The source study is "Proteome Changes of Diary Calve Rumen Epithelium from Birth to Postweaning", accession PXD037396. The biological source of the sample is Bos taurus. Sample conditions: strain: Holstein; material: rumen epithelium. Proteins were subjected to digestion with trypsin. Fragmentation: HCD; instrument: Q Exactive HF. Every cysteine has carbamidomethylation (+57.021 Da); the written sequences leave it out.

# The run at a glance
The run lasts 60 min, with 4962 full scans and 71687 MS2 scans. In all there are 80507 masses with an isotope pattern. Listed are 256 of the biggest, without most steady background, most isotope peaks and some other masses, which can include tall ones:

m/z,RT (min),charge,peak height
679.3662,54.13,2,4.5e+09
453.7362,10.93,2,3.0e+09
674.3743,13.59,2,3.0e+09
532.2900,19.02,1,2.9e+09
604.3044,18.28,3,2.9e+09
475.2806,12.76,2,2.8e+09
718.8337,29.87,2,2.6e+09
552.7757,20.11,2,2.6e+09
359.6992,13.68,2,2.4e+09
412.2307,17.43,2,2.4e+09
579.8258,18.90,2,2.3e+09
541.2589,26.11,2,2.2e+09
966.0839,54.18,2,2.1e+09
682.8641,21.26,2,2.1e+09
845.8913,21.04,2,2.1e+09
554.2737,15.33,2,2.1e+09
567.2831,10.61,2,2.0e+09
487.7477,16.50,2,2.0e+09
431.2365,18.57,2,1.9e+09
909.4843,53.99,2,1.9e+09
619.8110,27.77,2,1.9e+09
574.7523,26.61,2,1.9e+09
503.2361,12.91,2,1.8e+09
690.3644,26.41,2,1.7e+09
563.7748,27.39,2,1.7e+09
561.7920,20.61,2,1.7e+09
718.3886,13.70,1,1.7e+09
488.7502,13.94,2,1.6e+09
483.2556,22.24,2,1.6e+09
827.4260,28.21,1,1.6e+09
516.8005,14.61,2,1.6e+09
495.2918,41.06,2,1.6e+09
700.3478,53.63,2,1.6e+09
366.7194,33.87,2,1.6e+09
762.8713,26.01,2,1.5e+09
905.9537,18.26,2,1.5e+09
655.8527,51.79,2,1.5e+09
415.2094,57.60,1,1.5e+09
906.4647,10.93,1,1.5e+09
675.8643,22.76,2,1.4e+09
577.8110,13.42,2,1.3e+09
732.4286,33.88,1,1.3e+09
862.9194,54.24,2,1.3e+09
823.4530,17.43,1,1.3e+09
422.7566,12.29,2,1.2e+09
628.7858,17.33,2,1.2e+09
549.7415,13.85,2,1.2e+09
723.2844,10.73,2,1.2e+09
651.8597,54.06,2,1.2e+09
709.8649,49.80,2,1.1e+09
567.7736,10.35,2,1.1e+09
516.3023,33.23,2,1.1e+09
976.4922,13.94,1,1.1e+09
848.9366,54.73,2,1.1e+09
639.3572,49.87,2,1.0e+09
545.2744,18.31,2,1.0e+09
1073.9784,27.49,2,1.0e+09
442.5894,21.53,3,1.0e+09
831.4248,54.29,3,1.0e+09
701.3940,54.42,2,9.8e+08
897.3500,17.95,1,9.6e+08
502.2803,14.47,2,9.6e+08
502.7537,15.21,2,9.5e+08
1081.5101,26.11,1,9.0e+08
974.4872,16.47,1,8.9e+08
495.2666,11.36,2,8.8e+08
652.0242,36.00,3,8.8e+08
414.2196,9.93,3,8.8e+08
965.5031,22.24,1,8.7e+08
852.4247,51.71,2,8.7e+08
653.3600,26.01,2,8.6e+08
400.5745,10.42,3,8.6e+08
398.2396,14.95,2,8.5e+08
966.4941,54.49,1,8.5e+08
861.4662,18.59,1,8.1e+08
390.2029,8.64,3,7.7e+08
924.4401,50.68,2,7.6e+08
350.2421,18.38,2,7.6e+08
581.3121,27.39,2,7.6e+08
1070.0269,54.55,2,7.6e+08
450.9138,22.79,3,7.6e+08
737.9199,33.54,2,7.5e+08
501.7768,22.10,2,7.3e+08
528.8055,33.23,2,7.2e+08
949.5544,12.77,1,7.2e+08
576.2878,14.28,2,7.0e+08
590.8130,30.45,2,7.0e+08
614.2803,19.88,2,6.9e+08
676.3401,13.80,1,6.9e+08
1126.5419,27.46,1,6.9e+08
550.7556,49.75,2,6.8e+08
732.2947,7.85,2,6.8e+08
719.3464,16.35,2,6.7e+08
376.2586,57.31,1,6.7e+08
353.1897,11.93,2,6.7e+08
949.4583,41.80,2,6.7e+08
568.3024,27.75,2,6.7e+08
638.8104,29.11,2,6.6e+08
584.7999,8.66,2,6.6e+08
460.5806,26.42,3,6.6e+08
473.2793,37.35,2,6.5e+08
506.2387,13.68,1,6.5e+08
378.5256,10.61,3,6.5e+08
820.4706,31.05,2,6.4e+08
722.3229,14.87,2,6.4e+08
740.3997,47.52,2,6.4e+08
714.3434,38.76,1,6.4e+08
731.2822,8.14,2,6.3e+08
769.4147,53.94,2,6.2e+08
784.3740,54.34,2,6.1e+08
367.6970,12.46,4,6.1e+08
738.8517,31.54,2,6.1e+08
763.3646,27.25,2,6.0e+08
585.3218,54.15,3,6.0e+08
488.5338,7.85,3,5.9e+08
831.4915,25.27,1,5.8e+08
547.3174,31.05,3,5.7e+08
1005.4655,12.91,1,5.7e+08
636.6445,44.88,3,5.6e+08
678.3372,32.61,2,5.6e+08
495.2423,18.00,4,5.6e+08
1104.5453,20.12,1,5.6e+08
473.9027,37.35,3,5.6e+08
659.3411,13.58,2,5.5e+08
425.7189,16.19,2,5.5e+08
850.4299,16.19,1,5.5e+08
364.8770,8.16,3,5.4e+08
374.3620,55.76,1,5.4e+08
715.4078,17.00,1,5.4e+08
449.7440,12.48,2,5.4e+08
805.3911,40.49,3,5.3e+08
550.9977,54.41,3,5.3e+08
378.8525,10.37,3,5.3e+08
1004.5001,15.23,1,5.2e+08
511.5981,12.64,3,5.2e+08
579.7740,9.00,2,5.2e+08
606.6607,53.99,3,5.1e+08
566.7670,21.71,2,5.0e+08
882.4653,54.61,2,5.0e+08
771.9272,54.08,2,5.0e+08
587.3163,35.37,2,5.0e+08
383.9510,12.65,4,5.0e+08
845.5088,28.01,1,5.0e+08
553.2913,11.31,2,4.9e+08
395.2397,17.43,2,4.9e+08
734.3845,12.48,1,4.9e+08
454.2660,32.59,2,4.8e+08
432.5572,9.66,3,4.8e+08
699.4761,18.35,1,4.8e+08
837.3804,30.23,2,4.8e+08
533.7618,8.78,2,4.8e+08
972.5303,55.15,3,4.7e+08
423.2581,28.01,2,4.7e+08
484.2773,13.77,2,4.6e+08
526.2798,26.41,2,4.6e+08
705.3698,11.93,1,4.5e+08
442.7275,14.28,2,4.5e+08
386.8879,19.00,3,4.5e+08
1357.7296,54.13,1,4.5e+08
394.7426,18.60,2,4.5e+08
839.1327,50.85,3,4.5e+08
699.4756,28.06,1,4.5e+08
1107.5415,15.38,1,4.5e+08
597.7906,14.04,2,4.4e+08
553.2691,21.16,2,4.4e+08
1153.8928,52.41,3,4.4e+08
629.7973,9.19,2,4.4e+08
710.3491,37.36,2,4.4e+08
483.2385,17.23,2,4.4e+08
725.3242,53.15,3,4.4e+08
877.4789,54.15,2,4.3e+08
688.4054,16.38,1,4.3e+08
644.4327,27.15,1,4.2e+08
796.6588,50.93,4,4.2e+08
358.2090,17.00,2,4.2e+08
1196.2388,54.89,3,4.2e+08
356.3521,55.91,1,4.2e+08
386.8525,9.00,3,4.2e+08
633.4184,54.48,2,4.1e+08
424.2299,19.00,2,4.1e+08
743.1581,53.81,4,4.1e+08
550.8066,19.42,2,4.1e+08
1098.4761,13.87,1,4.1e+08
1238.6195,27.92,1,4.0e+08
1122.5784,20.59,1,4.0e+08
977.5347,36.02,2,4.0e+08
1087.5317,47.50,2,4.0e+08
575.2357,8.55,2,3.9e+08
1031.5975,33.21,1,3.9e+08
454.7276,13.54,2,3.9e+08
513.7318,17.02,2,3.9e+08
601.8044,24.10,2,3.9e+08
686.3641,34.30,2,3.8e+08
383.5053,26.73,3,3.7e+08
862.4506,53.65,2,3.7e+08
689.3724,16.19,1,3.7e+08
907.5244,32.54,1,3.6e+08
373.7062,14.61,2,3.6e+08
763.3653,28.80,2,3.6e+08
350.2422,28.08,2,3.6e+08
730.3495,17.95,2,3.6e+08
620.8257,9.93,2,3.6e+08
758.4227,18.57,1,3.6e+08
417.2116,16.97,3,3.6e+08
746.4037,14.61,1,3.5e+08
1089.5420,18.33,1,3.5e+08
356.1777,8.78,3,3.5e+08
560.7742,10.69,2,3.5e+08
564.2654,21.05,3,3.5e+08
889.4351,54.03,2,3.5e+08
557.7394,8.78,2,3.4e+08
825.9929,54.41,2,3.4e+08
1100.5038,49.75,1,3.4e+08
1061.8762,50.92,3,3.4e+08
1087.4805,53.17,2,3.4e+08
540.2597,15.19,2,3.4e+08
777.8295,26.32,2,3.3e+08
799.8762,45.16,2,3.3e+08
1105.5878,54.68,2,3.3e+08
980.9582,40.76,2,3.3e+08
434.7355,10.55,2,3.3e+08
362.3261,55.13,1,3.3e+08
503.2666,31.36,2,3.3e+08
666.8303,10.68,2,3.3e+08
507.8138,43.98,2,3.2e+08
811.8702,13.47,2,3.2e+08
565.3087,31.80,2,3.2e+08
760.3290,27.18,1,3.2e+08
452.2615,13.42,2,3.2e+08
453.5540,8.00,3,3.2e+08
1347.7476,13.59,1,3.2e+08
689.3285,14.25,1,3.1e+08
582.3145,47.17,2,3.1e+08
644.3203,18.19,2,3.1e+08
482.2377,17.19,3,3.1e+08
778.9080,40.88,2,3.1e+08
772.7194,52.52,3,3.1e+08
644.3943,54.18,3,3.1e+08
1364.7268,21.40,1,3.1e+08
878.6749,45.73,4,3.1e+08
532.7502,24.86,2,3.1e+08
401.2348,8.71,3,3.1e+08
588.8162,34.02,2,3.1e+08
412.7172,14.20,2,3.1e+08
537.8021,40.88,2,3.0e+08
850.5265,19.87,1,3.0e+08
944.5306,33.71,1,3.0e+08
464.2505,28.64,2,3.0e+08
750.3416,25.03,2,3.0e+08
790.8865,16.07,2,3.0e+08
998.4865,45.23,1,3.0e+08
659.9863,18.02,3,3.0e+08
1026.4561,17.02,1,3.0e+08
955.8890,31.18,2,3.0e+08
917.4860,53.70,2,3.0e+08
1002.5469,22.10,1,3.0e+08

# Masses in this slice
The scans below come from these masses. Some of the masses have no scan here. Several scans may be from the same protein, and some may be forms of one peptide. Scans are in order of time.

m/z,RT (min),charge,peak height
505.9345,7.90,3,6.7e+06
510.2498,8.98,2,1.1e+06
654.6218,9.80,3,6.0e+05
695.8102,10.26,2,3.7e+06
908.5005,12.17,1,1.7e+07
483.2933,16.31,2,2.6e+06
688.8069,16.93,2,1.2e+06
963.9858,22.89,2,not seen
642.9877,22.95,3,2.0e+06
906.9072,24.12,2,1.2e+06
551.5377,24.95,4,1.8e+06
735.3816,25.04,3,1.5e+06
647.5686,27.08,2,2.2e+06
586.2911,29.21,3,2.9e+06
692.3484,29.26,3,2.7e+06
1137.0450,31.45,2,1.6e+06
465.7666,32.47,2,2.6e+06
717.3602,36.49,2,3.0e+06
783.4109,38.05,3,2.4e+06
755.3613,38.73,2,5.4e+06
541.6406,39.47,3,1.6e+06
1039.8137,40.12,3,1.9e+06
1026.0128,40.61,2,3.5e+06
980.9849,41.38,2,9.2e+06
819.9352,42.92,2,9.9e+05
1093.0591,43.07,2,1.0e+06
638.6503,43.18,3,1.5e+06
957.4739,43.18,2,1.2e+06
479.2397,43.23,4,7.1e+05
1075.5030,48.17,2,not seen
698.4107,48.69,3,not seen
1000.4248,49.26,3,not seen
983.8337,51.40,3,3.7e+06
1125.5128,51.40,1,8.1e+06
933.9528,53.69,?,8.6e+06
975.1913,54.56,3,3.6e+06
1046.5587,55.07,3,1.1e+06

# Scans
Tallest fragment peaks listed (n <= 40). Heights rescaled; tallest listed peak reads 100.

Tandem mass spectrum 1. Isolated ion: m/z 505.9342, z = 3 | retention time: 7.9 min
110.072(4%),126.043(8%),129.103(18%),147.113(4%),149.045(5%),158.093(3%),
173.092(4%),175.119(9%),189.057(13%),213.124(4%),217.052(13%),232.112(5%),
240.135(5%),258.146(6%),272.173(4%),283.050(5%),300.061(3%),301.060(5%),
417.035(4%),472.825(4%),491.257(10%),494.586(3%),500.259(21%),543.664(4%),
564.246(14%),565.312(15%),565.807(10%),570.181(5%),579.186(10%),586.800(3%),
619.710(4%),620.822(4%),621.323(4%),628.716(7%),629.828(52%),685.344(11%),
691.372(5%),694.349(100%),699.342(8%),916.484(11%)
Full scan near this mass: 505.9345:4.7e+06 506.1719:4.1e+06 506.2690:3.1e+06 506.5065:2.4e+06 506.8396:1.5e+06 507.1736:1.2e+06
Candidates: {"KEEGRPQSLGTASR": 0.99}
Protein: Nuclear mitotic apparatus protein 1 (NUMA1, F1N7I5)
Ions assigned: y1-NH3 158.09, int TA 173.09, y1 175.12, b2-H2O 240.14, b2 258.15, y5 491.26, precursor-NH3+++ 500.26, y11++ 565.31, y12-H2O++ 620.82, y12-H2O++ iso1 621.32, y12++ 629.83, y13-H2O++ 685.34, y7 691.37, y13++ 694.35, y9 916.48

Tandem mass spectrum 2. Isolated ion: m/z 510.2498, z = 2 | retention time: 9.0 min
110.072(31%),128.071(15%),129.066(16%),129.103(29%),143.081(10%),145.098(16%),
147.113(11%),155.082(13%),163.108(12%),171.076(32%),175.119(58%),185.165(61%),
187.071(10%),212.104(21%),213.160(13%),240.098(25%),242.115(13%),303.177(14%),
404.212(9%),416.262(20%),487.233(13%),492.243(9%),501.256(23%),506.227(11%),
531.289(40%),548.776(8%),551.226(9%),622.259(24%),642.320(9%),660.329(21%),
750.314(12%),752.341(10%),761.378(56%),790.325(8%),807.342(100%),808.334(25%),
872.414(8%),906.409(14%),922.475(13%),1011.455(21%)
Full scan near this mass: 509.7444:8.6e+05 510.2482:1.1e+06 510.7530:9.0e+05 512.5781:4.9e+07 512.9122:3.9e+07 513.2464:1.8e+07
Candidates: {"LVGQACSER": 0.99}
Protein: Arginyl-tRNA--protein transferase 1 (ATE1, A0AAA9SIF0)
Ions assigned: y1 175.12, a2 185.17, b2 213.16, y4 551.23, y5 622.26, y6 750.31, y7-NH3 790.33, y7 807.34, y8 906.41

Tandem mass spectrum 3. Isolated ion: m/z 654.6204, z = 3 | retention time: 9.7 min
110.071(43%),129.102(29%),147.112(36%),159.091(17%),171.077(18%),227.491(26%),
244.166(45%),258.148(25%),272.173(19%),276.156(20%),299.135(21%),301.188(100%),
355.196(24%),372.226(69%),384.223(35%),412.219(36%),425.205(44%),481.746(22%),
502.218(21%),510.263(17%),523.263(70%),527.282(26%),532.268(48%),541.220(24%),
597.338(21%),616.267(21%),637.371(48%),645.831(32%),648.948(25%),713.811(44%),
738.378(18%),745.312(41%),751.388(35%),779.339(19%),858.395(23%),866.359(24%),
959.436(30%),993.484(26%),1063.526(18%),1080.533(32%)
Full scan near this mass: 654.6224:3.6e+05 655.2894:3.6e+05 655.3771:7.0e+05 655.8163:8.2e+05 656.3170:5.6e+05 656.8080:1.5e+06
Candidates: {"REESNEITHSQDMEEK": 0.99}
Protein: Arginyl-tRNA--protein transferase 1 (ATE1, A0AAA9SIF0)
Ions assigned: imm(H) 110.07, y1-H2O 129.10, y1 147.11, y2-H2O 258.15, y2 276.16, b4 502.22, b5 616.27, precursor-NH3+++ 648.95, b12++ 713.81, b6 745.31, b7 858.40, y7 866.36, b8 959.44

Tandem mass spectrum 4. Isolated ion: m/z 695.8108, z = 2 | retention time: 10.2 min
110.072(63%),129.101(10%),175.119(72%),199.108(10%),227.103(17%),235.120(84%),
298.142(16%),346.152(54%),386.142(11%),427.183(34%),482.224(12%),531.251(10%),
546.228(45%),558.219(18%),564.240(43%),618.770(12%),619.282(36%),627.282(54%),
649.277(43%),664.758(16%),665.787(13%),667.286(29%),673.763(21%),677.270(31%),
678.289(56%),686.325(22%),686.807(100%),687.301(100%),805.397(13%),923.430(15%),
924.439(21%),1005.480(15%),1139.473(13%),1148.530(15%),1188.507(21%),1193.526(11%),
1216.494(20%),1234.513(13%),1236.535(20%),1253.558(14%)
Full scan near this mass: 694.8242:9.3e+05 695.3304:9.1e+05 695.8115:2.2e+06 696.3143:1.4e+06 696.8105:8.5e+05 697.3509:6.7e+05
Candidates: {"HPEAEMAQNSVR plus a sodium ion in place of a proton (+21.982 Da), site not determined": 0.40}
Protein: Junction plakoglobin (JUP, Q8SPJ1), if the peptide is right
Ions assigned: imm(H) 110.07, y1 175.12, b2 235.12, b3 386.14, y11-NH3++ 618.77, y11++ 627.28, precursor-H2O++ 686.81, precursor-NH3++ 687.30, y7 805.40, y9 1005.48, y10-NH3 1139.47, a11 1188.51, b11 1216.49, y11-NH3 1236.54, y11 1253.56

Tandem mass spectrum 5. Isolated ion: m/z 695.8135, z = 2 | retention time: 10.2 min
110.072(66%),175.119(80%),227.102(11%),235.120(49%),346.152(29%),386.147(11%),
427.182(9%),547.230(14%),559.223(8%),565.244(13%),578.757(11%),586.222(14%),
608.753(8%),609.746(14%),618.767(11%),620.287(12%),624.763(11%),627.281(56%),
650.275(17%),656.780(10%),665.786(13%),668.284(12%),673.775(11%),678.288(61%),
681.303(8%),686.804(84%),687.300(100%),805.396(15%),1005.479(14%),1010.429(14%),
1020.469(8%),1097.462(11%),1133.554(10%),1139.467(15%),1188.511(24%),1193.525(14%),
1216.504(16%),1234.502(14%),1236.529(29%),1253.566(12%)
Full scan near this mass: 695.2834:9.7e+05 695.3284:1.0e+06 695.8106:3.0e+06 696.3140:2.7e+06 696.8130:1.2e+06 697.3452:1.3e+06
Candidates: not identified

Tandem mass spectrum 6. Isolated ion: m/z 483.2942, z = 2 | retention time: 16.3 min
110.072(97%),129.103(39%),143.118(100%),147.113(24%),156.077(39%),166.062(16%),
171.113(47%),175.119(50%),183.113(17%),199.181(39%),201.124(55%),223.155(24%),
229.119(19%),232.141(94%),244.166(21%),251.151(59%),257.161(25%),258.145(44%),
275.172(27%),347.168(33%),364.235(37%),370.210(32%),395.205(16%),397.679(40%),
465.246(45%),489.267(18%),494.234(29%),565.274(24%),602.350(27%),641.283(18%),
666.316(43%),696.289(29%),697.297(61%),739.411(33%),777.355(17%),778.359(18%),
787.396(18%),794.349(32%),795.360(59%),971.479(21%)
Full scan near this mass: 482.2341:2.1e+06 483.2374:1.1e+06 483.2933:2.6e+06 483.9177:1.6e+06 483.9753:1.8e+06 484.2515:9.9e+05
Candidates: {"IIHLVDQK": 0.99}
Protein: Acid ceramidase (ASAH1, Q17QB3)
Ions assigned: imm(H) 110.07, y1-H2O 129.10, y1 147.11, a2 199.18, y2-H2O 257.16, y2-NH3 258.15, y2 275.17, b3 364.24, y6++ 370.21, int HLVD 465.25, y4 489.27, y5 602.35, y6 739.41

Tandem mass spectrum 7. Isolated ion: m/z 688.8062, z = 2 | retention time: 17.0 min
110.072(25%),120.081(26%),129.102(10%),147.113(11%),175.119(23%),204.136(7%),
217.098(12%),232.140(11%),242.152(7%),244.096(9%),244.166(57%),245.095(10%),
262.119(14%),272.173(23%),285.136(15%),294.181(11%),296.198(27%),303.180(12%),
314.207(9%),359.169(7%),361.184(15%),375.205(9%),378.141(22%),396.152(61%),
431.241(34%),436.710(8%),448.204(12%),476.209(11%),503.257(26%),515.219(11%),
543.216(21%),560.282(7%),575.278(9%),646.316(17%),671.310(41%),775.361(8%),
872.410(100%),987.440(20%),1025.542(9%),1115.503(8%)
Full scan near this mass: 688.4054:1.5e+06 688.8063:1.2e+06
Candidates: {"FNQDPEAVDEGR": 0.99}
Protein: Arginyl-tRNA--protein transferase 1 (ATE1, A0AAA9SIF0)
Ions assigned: imm(F) 120.08, y1 175.12, y2 232.14, b2-NH3 245.10, b2 262.12, y3 361.18, y8++ 436.71, y4 476.21, y5 575.28, y6 646.32, y7 775.36, y8 872.41, y9 987.44, y10 1115.50

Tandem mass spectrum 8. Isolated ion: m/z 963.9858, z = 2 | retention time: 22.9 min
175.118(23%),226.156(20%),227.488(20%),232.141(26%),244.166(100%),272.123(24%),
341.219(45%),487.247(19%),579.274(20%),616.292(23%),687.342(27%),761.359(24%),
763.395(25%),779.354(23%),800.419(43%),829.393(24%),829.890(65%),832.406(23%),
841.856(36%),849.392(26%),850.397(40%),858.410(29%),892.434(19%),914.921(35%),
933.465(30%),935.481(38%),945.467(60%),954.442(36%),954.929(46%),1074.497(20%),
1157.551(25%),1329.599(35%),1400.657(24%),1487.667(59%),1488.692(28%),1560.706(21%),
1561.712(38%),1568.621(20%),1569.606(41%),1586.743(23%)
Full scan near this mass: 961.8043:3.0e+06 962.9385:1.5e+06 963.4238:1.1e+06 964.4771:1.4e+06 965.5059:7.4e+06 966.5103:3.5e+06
Candidates: {"VIQVSAGDSHTAALTEDGR": 0.99}
Protein: Regulator of chromosome condensation (RCC1, A0A3Q1LX10)
Ions assigned: y1 175.12, y2 232.14, b3 341.22, y11++ 579.27, y8 832.41, y17-NH3++ 849.39, y9 933.47, y11 1157.55, y13 1329.60, y14 1400.66, y15 1487.67, y16 1586.74

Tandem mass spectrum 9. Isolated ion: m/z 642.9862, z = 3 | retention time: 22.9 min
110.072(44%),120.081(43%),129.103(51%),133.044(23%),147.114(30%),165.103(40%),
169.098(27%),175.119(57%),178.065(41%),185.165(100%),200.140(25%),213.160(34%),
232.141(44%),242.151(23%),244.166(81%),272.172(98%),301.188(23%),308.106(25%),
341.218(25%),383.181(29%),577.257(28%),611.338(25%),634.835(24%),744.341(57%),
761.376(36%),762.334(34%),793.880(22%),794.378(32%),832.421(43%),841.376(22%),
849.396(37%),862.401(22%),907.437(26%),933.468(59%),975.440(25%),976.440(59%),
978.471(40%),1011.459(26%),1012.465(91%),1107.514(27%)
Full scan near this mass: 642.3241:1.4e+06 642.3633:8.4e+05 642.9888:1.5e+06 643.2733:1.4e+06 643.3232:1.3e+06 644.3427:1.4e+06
The same neutral mass as scan 8, at another charge and at about the same time. Shared peaks include that scan's b3, y1, y2, y8 and y9.
Candidates: {"VIQVSAGDSHTAALTEDGR": 0.99}
Protein: Regulator of chromosome condensation (RCC1, A0A3Q1LX10)
Ions assigned: imm(H) 110.07, y1 175.12, a2 185.17, b2 213.16, y2 232.14, b3 341.22, y5 577.26, y15++ 744.34, y7 761.38, y16++ 793.88, y16++ iso1 794.38, y8 832.42, y17-NH3++ 849.40, y9 933.47

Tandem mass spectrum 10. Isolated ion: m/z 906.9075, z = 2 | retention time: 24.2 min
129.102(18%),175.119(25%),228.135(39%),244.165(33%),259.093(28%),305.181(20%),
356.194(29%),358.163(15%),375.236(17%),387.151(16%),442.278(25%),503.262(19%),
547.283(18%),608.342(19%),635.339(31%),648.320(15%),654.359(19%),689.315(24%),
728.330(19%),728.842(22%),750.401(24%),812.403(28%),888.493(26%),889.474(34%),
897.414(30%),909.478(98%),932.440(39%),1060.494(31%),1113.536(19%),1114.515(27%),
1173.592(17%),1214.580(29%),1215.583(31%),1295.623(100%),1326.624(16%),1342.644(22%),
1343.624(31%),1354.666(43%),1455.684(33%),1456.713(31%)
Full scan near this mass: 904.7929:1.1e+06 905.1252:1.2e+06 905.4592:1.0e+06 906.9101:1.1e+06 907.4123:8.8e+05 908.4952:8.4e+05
Candidates: {"EEVCPSSDPASPDLGPR": 0.90}
Protein: EPS8 like 1 (EPS8L1, A0ABI0P7P4)
Ions assigned: y1 175.12, b2 259.09, b3 358.16, int PSSD 387.15, y4 442.28, y13++ 648.32, y6 654.36, y14++ 728.33, y9 909.48, y13 1295.62
Likely co-fragmented peptide: VQQLQTSVDQHGDSLR/2 at m/z 905.95, with b2 228.14, b3 356.19, y3 375.24, y5 547.28, y7 812.40, y10 1113.54, y11 1214.58, y12 1342.64

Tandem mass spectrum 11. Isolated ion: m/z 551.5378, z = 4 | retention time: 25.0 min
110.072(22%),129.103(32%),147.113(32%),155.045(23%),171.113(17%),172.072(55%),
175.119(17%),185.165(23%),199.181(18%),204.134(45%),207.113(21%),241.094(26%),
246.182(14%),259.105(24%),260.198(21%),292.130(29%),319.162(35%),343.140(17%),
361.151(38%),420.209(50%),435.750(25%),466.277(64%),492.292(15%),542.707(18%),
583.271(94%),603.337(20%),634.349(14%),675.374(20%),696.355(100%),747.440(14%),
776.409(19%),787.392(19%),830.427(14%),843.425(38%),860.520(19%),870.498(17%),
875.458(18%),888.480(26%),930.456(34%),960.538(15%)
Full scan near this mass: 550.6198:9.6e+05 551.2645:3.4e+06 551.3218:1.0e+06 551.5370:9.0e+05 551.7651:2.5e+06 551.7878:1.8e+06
Candidates: {"KLASQGDSMSSQLGPIHPPPR": 0.90}
Protein: Far upstream element-binding protein 2 (KHSRP, A0A3Q1NE05)
Ions assigned: imm(H) 110.07, y1 175.12, y8++ 435.75, y4 466.28, y9++ 492.29, y5 603.34, y12-H2O++ 634.35, b8 787.39, y8 870.50

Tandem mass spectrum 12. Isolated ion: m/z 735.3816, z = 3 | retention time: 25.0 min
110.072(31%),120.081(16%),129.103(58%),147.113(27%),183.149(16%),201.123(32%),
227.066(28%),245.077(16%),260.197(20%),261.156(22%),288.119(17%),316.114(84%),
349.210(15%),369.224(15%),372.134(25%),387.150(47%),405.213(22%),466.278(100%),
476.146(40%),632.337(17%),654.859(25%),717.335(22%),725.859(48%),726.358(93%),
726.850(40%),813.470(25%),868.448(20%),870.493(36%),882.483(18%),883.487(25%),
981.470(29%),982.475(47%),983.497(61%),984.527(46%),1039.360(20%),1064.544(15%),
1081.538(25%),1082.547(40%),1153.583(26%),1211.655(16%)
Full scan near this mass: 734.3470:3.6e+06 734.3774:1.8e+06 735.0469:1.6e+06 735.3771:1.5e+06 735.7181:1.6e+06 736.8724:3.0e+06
Candidates: {"KLASQGDSMSSQLGPIHPPPR isolated at M+1": 0.90}
Protein: Far upstream element-binding protein 2 (KHSRP, A0A3Q1NE05)
Ions assigned: imm(H) 110.07, y3 369.22, y4 466.28, y7 813.47, y8 870.49, y19++ 981.47

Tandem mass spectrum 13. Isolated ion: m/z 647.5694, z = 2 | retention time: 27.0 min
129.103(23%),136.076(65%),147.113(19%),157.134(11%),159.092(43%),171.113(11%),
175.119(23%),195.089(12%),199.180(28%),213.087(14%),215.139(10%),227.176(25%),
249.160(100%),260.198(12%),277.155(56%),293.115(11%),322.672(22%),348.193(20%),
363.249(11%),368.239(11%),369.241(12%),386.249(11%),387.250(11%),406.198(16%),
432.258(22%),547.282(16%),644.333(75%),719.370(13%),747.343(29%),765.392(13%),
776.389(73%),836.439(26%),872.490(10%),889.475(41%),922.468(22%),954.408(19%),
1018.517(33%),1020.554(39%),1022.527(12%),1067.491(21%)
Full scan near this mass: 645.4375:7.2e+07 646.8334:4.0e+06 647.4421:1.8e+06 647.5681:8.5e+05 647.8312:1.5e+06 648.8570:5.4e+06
Candidates: no reliable match

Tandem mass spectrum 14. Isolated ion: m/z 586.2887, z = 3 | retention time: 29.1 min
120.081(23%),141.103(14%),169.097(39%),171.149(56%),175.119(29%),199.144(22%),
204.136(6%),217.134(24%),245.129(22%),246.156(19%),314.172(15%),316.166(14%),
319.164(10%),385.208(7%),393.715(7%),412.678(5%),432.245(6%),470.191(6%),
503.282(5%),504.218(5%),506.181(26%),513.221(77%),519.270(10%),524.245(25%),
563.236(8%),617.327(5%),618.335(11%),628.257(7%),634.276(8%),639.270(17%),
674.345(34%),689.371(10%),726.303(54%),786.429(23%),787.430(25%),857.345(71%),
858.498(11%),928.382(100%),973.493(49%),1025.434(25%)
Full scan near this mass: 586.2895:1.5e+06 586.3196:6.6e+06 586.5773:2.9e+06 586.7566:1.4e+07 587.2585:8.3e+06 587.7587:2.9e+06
Candidates: {"[+26.0157]-AGDKDDITEPAVCALR": 0.35}
Protein: Junction plakoglobin (JUP, Q8SPJ1), if the peptide is right
Ions assigned: y1 175.12, y7-NH3++ 385.21, y7++ 393.72, b5 513.22, y4 519.27, y5 618.34, b6 628.26, y6 689.37, y7 786.43

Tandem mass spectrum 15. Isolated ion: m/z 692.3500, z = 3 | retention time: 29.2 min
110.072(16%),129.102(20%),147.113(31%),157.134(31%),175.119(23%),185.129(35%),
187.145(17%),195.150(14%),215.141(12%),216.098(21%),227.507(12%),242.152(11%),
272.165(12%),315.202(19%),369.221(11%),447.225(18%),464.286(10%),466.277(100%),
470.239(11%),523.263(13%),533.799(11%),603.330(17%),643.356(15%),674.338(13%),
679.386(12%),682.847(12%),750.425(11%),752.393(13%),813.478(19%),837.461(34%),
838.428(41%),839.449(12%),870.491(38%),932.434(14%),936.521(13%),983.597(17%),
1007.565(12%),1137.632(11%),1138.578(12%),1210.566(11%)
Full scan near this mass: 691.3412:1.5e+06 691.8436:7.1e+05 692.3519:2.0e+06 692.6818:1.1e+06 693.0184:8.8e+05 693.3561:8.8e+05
Compared with scan 11, this peptide measures about 128.09 Da lighter. Recurring here: that scan's y1, y4, y5 and y8.
Candidates: {"LASQGDSMSSQLGPIHPPPR": 0.99}
Protein: Far upstream element-binding protein 2 (KHSRP, A0A3Q1NE05)
Ions assigned: imm(H) 110.07, a2 157.13, y1 175.12, b2 185.13, int SQ 216.10, int QL 242.15, b3 272.17, y3 369.22, y4 466.28, y5 603.33, y12++ 643.36, y14++ 752.39, y7 813.48, y16++ 838.43, y8 870.49, y9 983.60

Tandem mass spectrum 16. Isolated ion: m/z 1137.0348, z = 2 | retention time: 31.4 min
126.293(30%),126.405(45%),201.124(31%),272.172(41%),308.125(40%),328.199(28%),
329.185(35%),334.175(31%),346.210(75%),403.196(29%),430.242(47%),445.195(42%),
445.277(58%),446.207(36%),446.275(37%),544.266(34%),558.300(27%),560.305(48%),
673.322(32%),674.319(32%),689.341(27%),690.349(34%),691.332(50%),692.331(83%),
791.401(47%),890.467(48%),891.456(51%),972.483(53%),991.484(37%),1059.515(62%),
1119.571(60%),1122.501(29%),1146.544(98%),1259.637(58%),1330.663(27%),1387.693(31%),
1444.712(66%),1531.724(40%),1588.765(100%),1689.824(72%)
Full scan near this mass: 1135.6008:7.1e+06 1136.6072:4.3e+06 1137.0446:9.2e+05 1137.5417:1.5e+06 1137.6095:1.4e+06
Candidates: {"GYSLYTGSGGALSSGGTQAQSAPR": 0.99}
Protein: EMILIN-1 (EMILIN1, E1BLS8)
Ions assigned: int SL 201.12, y2 272.17, b3 308.13, b4-H2O 403.20, y4 430.24, y5 558.30, y10 972.48, y11 1059.52, y12 1146.54, y13 1259.64, y14 1330.66, y15 1387.69, y16 1444.71, y17 1531.72, y18 1588.77, y19 1689.82

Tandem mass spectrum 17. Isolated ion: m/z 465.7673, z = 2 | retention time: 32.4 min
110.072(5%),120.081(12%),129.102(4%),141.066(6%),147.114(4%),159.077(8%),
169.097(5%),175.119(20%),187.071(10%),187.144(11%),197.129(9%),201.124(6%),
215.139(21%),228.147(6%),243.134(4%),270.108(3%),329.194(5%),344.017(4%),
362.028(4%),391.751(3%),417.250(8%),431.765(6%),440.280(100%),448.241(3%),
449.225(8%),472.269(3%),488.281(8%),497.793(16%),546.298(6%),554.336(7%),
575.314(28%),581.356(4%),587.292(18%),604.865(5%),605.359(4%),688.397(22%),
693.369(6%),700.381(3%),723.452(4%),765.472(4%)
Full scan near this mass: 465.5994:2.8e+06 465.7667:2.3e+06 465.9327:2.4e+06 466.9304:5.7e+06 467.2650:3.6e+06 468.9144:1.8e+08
Candidates: {"EILSALER": 0.98}
Protein: EMILIN-1 (EMILIN1, E1BLS8)
Ions assigned: y1 175.12, a2 215.14, b2 243.13, y4 488.28, y5 575.31, y6 688.40
Likely co-fragmented peptide: RAPFDLFENRK/3 at m/z 464.92, with y1 147.11, b2 228.15, b4 472.27, y4 546.30, b5 587.29, y5 693.37, b6 700.38

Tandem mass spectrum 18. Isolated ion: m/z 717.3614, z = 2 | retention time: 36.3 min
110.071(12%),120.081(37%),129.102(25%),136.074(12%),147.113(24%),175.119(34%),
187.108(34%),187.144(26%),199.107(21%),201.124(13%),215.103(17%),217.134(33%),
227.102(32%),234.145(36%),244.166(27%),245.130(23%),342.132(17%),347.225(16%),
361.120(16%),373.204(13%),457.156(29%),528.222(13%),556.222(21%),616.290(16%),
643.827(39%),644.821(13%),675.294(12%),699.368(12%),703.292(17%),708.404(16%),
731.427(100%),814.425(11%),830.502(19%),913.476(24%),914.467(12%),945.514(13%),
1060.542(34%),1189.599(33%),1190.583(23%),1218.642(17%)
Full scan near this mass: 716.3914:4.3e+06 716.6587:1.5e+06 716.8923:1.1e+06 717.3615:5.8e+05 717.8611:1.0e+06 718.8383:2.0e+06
Candidates: {"FPEDDVPSTVLSK": 0.99}
Protein: Dolichyl-diphosphooligosaccharide--protein glycosyltransferase subunit 2 (RPN2, Q3SZI6)
Ions assigned: imm(F) 120.08, y1-H2O 129.10, y1 147.11, int DV-CO 187.11, int PE-CO 199.11, int TV 201.12, int DV 215.10, a2 217.13, int PE 227.10, y2 234.15, b2 245.13, int PED 342.13, y3 347.23, int PEDD 457.16, int PEDDV 556.22, y12++ 643.83, a6 675.29, b6 703.29, y7 731.43, y8 830.50, y9 945.51, y10 1060.54, y11 1189.60

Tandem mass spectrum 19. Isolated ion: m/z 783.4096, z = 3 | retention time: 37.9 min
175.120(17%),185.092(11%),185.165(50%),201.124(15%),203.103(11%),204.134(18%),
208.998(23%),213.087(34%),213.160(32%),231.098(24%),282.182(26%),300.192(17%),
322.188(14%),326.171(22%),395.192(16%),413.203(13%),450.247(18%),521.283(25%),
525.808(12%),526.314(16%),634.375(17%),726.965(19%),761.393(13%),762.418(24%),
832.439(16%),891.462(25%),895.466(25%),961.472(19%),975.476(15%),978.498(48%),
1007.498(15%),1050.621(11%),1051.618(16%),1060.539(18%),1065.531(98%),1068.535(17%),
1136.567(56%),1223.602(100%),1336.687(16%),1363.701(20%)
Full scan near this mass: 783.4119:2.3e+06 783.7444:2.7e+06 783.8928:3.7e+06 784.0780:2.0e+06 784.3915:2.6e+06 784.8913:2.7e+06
Candidates: no peptide assigned

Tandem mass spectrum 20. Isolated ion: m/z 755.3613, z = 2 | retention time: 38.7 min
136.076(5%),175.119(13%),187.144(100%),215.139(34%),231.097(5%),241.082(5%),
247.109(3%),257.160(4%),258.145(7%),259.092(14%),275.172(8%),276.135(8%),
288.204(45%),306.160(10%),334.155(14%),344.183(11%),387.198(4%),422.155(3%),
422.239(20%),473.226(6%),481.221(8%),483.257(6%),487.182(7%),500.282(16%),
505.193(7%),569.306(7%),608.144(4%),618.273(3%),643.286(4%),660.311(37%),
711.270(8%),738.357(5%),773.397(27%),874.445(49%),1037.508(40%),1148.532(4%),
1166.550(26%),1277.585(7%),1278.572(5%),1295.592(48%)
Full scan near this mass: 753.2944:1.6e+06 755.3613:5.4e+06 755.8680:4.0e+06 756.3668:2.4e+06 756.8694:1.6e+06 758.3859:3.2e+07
Candidates: {"TIEEYTICPDLR": 0.90}
Protein: PGM5 protein (PGM5, A6QNJ7)
Ions assigned: imm(Y) 136.08, y1 175.12, a2 187.14, b2 215.14, int EE-CO 231.10, int EE-H2O 241.08, int EE 259.09, y2 288.20, b3 344.18, y6++ 387.20, int EEY 422.16, b4 473.23, y4-NH3 483.26, y4 500.28, b5-H2O 618.27, y5-NH3 643.29, y5 660.31, y6 773.40, y7 874.45, y8 1037.51, y9-H2O 1148.53, y9 1166.55, y10-H2O 1277.59, y10-NH3 1278.57, y10 1295.59

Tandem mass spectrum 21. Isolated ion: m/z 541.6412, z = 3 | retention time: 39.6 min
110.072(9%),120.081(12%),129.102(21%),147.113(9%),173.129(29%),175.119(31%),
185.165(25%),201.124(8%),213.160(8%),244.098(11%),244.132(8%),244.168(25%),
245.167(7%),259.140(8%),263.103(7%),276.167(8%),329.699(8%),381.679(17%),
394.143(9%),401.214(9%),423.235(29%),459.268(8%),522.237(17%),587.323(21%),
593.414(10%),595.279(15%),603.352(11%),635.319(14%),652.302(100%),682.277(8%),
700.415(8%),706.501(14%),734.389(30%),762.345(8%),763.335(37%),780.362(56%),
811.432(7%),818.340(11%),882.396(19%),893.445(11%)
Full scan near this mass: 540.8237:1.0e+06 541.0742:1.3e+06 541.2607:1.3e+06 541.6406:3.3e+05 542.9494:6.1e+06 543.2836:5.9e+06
Candidates: {"RPLLLLVCQEPER": 0.90}
Protein: EPS8 like 1 (EPS8L1, A0ABI0P7P4)
Ions assigned: y1 175.12, y3 401.21, b5 593.41, b6 706.50, y6 818.34

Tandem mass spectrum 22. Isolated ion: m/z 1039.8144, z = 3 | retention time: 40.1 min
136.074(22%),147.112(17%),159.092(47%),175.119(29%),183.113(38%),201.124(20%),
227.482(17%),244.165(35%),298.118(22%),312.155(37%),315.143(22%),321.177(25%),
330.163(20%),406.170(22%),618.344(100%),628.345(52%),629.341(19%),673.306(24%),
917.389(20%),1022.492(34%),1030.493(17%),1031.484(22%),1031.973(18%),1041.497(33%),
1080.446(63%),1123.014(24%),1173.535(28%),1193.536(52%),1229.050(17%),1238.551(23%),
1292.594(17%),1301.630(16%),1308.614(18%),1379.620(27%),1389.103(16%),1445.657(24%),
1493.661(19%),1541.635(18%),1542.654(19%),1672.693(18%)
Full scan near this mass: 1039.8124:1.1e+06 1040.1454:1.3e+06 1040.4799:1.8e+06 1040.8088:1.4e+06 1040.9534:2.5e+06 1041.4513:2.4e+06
Candidates: {"VTEWQQTYTYDSGIHSGAN[+0.9840]TCVPSLSSK": 0.80}
Protein: Junction plakoglobin (JUP, Q8SPJ1), if the peptide is right
Ions assigned: imm(Y) 136.07, y1 147.11, imm(W) 159.09, b2-H2O 183.11, b2 201.12, b3-H2O 312.16, int WQ 315.14, y3 321.18, b3 330.16, y6 618.34, y21++ 1123.01, y22++ 1173.54, y23-NH3++ 1229.05, y24-H2O++ 1292.59, y13 1308.61, y14 1445.66, b13-H2O 1541.64, b13-NH3 1542.65

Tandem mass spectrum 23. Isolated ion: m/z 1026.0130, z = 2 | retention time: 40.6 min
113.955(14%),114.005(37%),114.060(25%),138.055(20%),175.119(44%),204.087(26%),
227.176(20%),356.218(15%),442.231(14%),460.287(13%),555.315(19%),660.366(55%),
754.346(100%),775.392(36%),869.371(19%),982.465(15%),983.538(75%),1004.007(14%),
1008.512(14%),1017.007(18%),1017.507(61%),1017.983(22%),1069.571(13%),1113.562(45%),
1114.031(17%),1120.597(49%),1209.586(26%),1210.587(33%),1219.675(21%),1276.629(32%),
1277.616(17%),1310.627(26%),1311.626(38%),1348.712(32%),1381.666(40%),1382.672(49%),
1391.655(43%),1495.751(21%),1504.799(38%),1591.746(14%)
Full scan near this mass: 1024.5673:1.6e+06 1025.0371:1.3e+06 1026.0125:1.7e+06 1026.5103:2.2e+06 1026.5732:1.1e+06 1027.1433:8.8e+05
Candidates: not identified

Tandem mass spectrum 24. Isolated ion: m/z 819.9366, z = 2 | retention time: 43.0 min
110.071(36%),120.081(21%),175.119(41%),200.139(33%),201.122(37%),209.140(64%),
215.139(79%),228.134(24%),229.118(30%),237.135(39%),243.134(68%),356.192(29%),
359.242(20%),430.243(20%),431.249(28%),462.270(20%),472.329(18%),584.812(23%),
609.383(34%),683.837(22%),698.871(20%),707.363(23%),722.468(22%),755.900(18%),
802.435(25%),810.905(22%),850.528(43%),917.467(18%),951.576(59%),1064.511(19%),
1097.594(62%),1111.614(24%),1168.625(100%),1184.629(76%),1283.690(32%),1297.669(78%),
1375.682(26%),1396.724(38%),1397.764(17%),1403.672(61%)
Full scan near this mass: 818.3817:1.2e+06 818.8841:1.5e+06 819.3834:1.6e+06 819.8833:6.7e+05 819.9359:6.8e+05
Candidates: {"EIVEGCTGALHILAR": 0.99}
Protein: Junction plakoglobin (JUP, Q8SPJ1) (or a close relative)
Ions assigned: imm(H) 110.07, y1 175.12, int VE-CO 201.12, a2 215.14, int VE 229.12, b2 243.13, y3 359.24, y4 472.33, y11++ 584.81, y5 609.38, y13++ 698.87, y6 722.47, y8 850.53, y9 951.58, y10 1111.61, y11 1168.63, y12 1297.67, y13 1396.72

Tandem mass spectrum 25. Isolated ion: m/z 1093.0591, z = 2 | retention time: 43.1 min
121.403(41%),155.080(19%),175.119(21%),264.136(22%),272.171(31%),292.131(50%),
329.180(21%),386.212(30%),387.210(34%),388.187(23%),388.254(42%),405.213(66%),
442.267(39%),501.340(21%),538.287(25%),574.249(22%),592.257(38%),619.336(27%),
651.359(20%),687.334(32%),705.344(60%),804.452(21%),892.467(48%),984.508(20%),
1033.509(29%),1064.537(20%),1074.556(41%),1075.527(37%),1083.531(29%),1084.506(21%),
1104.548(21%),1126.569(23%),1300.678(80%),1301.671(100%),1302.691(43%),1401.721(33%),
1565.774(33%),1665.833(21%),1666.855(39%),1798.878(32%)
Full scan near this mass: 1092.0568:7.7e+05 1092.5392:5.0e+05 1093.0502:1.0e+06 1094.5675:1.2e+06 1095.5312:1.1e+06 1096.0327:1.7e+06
Candidates: {"GPPPARPEYDLVCIGLTGSGK isolated at M+1": 0.30}
Protein: ADP-ribosylation factor-like protein 15 (ARL15, Q5EA19), if the peptide is right
Ions assigned: b2 155.08, y7 619.34, y9 892.47, b14 1565.77

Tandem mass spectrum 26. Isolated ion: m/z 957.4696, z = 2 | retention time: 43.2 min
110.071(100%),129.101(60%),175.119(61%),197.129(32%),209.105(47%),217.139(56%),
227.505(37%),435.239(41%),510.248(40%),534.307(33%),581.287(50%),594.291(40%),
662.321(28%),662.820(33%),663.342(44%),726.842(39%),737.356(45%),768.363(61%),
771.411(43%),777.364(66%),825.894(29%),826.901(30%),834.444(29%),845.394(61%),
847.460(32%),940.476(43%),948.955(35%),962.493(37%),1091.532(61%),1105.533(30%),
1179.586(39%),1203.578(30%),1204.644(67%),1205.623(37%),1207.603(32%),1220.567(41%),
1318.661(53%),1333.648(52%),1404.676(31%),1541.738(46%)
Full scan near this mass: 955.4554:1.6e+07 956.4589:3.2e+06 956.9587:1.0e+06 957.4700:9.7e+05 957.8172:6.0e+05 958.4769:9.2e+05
Candidates: {"MIQHALDFIHNFNEGK": 0.90}
Protein: Aspartoacylase (ASPA, P46446)
Ions assigned: imm(H) 110.07, y1-H2O 129.10, a2 217.14, b4 510.25, b5 581.29, y5 594.29, y14-NH3++ 826.90, y7 845.39, y8-H2O 940.48, precursor-NH3++ 948.96, y9 1105.53, y10 1220.57, y11 1333.65, y12 1404.68, y13 1541.74

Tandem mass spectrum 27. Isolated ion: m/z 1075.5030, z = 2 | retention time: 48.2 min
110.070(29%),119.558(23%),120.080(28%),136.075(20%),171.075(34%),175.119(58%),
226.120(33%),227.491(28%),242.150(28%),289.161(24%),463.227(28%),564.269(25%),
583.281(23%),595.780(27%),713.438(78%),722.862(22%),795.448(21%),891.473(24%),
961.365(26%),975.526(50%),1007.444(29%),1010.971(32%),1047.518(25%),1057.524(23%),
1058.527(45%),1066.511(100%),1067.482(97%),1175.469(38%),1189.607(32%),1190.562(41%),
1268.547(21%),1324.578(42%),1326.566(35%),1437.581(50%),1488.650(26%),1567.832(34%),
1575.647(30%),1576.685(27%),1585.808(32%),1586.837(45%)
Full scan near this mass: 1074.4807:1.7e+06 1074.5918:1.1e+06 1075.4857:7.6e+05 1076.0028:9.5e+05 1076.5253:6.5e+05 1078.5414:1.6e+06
Candidates: no reliable match

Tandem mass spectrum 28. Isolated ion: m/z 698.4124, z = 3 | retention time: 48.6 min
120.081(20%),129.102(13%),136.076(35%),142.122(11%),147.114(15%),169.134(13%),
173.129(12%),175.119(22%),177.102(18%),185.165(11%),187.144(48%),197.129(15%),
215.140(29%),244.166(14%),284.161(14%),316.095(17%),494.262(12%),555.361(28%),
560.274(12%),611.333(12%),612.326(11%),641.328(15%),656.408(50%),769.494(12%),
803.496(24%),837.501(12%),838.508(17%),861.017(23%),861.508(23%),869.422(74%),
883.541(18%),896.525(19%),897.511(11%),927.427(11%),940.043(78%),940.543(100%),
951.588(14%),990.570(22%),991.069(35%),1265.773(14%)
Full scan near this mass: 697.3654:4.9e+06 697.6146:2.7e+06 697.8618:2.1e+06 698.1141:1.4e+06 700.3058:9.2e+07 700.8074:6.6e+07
Candidates: {"LTSADALRPSVVNITGPLIR": 0.99}
Protein: Stalled ribosome sensor GCN1 (GCN1, A0A3Q1N191)
Ions assigned: y1 175.12, a2 187.14, b2-H2O 197.13, b2 215.14, b3-H2O 284.16, y5 555.36, y6 656.41, y7 769.49, y15++ 803.50, y16++ 861.02, y8 883.54, y17++ 896.53, y18++ 940.04, y18++ iso1 940.54, y19++ 990.57, y19++ iso1 991.07, y12 1265.77

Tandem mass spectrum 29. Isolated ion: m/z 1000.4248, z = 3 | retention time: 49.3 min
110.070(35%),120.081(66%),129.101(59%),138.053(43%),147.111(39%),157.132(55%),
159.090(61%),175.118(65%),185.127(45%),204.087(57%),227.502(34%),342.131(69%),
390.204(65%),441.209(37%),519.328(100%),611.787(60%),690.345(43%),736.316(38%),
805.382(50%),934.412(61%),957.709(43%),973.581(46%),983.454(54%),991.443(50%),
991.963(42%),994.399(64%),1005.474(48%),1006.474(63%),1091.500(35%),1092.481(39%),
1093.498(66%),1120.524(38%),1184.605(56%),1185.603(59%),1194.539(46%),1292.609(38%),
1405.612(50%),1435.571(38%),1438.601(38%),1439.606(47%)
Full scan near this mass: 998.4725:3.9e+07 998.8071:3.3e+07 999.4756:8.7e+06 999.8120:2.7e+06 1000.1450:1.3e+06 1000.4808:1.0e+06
Candidates: no confident match

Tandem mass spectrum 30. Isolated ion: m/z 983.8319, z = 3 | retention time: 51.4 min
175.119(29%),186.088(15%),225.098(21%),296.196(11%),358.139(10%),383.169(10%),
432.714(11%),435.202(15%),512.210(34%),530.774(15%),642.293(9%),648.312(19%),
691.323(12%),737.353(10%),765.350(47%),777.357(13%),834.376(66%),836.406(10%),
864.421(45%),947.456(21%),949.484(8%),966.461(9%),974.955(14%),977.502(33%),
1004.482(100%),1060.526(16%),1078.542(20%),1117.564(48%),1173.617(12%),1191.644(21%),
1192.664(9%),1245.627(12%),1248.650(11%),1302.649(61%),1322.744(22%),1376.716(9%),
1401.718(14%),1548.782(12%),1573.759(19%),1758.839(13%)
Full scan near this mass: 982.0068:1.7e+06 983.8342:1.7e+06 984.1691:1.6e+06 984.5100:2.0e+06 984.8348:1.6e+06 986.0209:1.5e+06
Candidates: {"SHGTEPGVVLTLGQGDVGQLGLGENVMER": 0.99}
Protein: Regulator of chromosome condensation (RCC1, A0A3Q1LX10)
Ions assigned: y1 175.12, int GQ 186.09, b2 225.10, b4 383.17, b9++ 432.71, y3 435.20, b5 512.21, b11-H2O++ 530.77, y5 648.31, a8 737.35, b8 765.35, y6 777.36, y7 834.38, b9 864.42, y8 947.46, b10 977.50, y9 1004.48, b11 1078.54, y10 1117.56, b12-H2O 1173.62, b12 1191.64, y11 1245.63, b13 1248.65, y12 1302.65, b14 1376.72, y13 1401.72, b16 1548.78, y15 1573.76, y17 1758.84

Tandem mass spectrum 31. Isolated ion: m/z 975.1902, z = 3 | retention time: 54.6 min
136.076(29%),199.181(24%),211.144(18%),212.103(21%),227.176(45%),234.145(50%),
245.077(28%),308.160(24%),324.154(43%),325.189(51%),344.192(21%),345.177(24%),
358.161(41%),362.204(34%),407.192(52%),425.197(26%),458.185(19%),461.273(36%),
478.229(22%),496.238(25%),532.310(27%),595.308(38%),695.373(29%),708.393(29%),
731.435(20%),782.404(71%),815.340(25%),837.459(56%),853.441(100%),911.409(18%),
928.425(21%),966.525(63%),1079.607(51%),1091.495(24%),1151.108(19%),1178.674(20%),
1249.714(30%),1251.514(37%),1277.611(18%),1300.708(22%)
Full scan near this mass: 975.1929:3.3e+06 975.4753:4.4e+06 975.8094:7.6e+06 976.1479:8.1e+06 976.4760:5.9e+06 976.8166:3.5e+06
Candidates: {"NPILWNVADVVIRFPEDDVPSTVLSK": 0.60}
Protein: Dolichyl-diphosphooligosaccharide--protein glycosyltransferase subunit 2 (RPN2, Q3SZI6), if the peptide is right
Ions assigned: b2 212.10, y2 234.15, b3-NH3 308.16, b3 325.19, y11++ 595.31, y7 731.44, b7 837.46

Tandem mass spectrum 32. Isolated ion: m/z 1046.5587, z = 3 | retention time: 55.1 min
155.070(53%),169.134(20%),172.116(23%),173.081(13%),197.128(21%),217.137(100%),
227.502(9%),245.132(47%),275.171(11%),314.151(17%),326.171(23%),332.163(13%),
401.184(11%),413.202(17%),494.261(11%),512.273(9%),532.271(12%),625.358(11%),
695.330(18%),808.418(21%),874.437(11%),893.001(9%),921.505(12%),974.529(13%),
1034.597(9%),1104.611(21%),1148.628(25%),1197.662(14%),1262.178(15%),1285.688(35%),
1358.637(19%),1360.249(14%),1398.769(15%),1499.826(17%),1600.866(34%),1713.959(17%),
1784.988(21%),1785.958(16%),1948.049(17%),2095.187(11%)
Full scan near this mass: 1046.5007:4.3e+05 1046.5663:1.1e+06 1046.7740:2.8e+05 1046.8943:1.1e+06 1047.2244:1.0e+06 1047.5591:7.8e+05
Candidates: {"MLSSPVESVLFYAITTLHNLLLYQEGAK": 0.99}
Protein: Junction plakoglobin (JUP, Q8SPJ1)
Ions assigned: int PV-CO 169.13, int PV 197.13, a2 217.14, b2 245.13, y3 275.17, b3-H2O 314.15, int PVE 326.17, b3 332.16, b4-H2O 401.18, int SPVE 413.20, int PVESV 512.27, y5 532.27, int PVESVL 625.36, y6 695.33, y7 808.42, y16++ 893.00, y8 921.51, y17++ 974.53, y9 1034.60, y19++ 1104.61, y10 1148.63, y21++ 1197.66, y22++ 1262.18, y11 1285.69, y24++ 1360.25, y12 1398.77, y13 1499.83, y14 1600.87, y15 1713.96, y16 1784.99, y17 1948.05

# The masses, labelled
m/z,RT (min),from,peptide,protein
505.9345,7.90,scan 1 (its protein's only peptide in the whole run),KEEGRPQSLGTASR,NUMA1 (rests on one peptide)
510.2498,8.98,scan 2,LVGQACSER,ATE1
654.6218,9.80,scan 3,REESNEITHSQDMEEK,ATE1
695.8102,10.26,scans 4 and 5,HPEAEMAQNSVR + a sodium ion in place of a proton (+21.982 Da) (site open) (only a guess),"JUP, if the peptide is right"
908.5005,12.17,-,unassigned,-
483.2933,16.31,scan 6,IIHLVDQK,ASAH1
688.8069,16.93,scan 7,FNQDPEAVDEGR,ATE1
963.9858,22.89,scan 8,VIQVSAGDSHTAALTEDGR,RCC1
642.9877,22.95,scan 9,VIQVSAGDSHTAALTEDGR,RCC1
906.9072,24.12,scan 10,EEVCPSSDPASPDLGPR,EPS8L1
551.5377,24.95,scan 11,KLASQGDSMSSQLGPIHPPPR,KHSRP
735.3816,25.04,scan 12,KLASQGDSMSSQLGPIHPPPR isolated at M+1,KHSRP
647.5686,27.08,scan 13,unassigned,-
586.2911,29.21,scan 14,[+26.0157]-AGDKDDITEPAVCALR (only a guess),"JUP, if the peptide is right"
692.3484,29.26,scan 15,LASQGDSMSSQLGPIHPPPR,KHSRP
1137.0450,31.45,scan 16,GYSLYTGSGGALSSGGTQAQSAPR,EMILIN1
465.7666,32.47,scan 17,EILSALER,EMILIN1
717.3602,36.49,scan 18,FPEDDVPSTVLSK,RPN2
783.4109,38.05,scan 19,unassigned,-
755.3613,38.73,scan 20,TIEEYTICPDLR,PGM5
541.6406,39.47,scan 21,RPLLLLVCQEPER,EPS8L1
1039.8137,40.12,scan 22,VTEWQQTYTYDSGIHSGAN[+0.9840]TCVPSLSSK (uncertain),"JUP, if the peptide is right"
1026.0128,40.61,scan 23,unassigned,-
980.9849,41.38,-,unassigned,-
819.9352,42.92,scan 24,EIVEGCTGALHILAR,JUP (or a close relative)
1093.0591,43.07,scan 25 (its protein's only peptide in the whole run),GPPPARPEYDLVCIGLTGSGK isolated at M+1 (only a guess),"ARL15, if the peptide is right (rests on one peptide)"
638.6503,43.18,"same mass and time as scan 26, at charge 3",MIQHALDFIHNFNEGK,ASPA
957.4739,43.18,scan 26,MIQHALDFIHNFNEGK,ASPA
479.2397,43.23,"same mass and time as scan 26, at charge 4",MIQHALDFIHNFNEGK,ASPA
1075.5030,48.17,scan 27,unassigned,-
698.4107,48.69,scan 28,LTSADALRPSVVNITGPLIR,GCN1
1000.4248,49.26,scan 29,unassigned,-
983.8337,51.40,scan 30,SHGTEPGVVLTLGQGDVGQLGLGENVMER,RCC1
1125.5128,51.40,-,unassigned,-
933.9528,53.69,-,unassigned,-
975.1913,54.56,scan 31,NPILWNVADVVIRFPEDDVPSTVLSK (uncertain),"RPN2, if the peptide is right"
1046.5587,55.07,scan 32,MLSSPVESVLFYAITTLHNLLLYQEGAK,JUP

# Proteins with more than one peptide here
- Scans 2, 3 and 7: 3 peptides of Arginyl-tRNA--protein transferase 1 (ATE1, A0AAA9SIF0). These scans cover residues 161-176, 496-507 and 547-555 of its 561 residues.
- Scans 8, 9 and 30: 2 peptides of Regulator of chromosome condensation (RCC1, A0A3Q1LX10). These scans cover residues 65-93 and 157-175 of its 458 residues.
- Scans 10 and 21: 2 peptides of EPS8 like 1 (EPS8L1, A0ABI0P7P4). These scans cover residues 179-191 and 291-307 of its 814 residues.
- Scans 11, 12 and 15: 2 peptides of Far upstream element-binding protein 2 (KHSRP, A0A3Q1NE05). These scans cover residues 125-145 of its 714 residues.
- Scans 16 and 17: 2 peptides of EMILIN-1 (EMILIN1, E1BLS8). These scans cover residues 28-51 and 505-512 of its 1026 residues.
- Scans 24 and 32: 2 peptides of Junction plakoglobin (JUP, Q8SPJ1). These scans cover residues 234-261 and 558-572 of its 745 residues. 1 of the peptides could also come from a close relative. Scans 4, 14 and 22 may belong here too.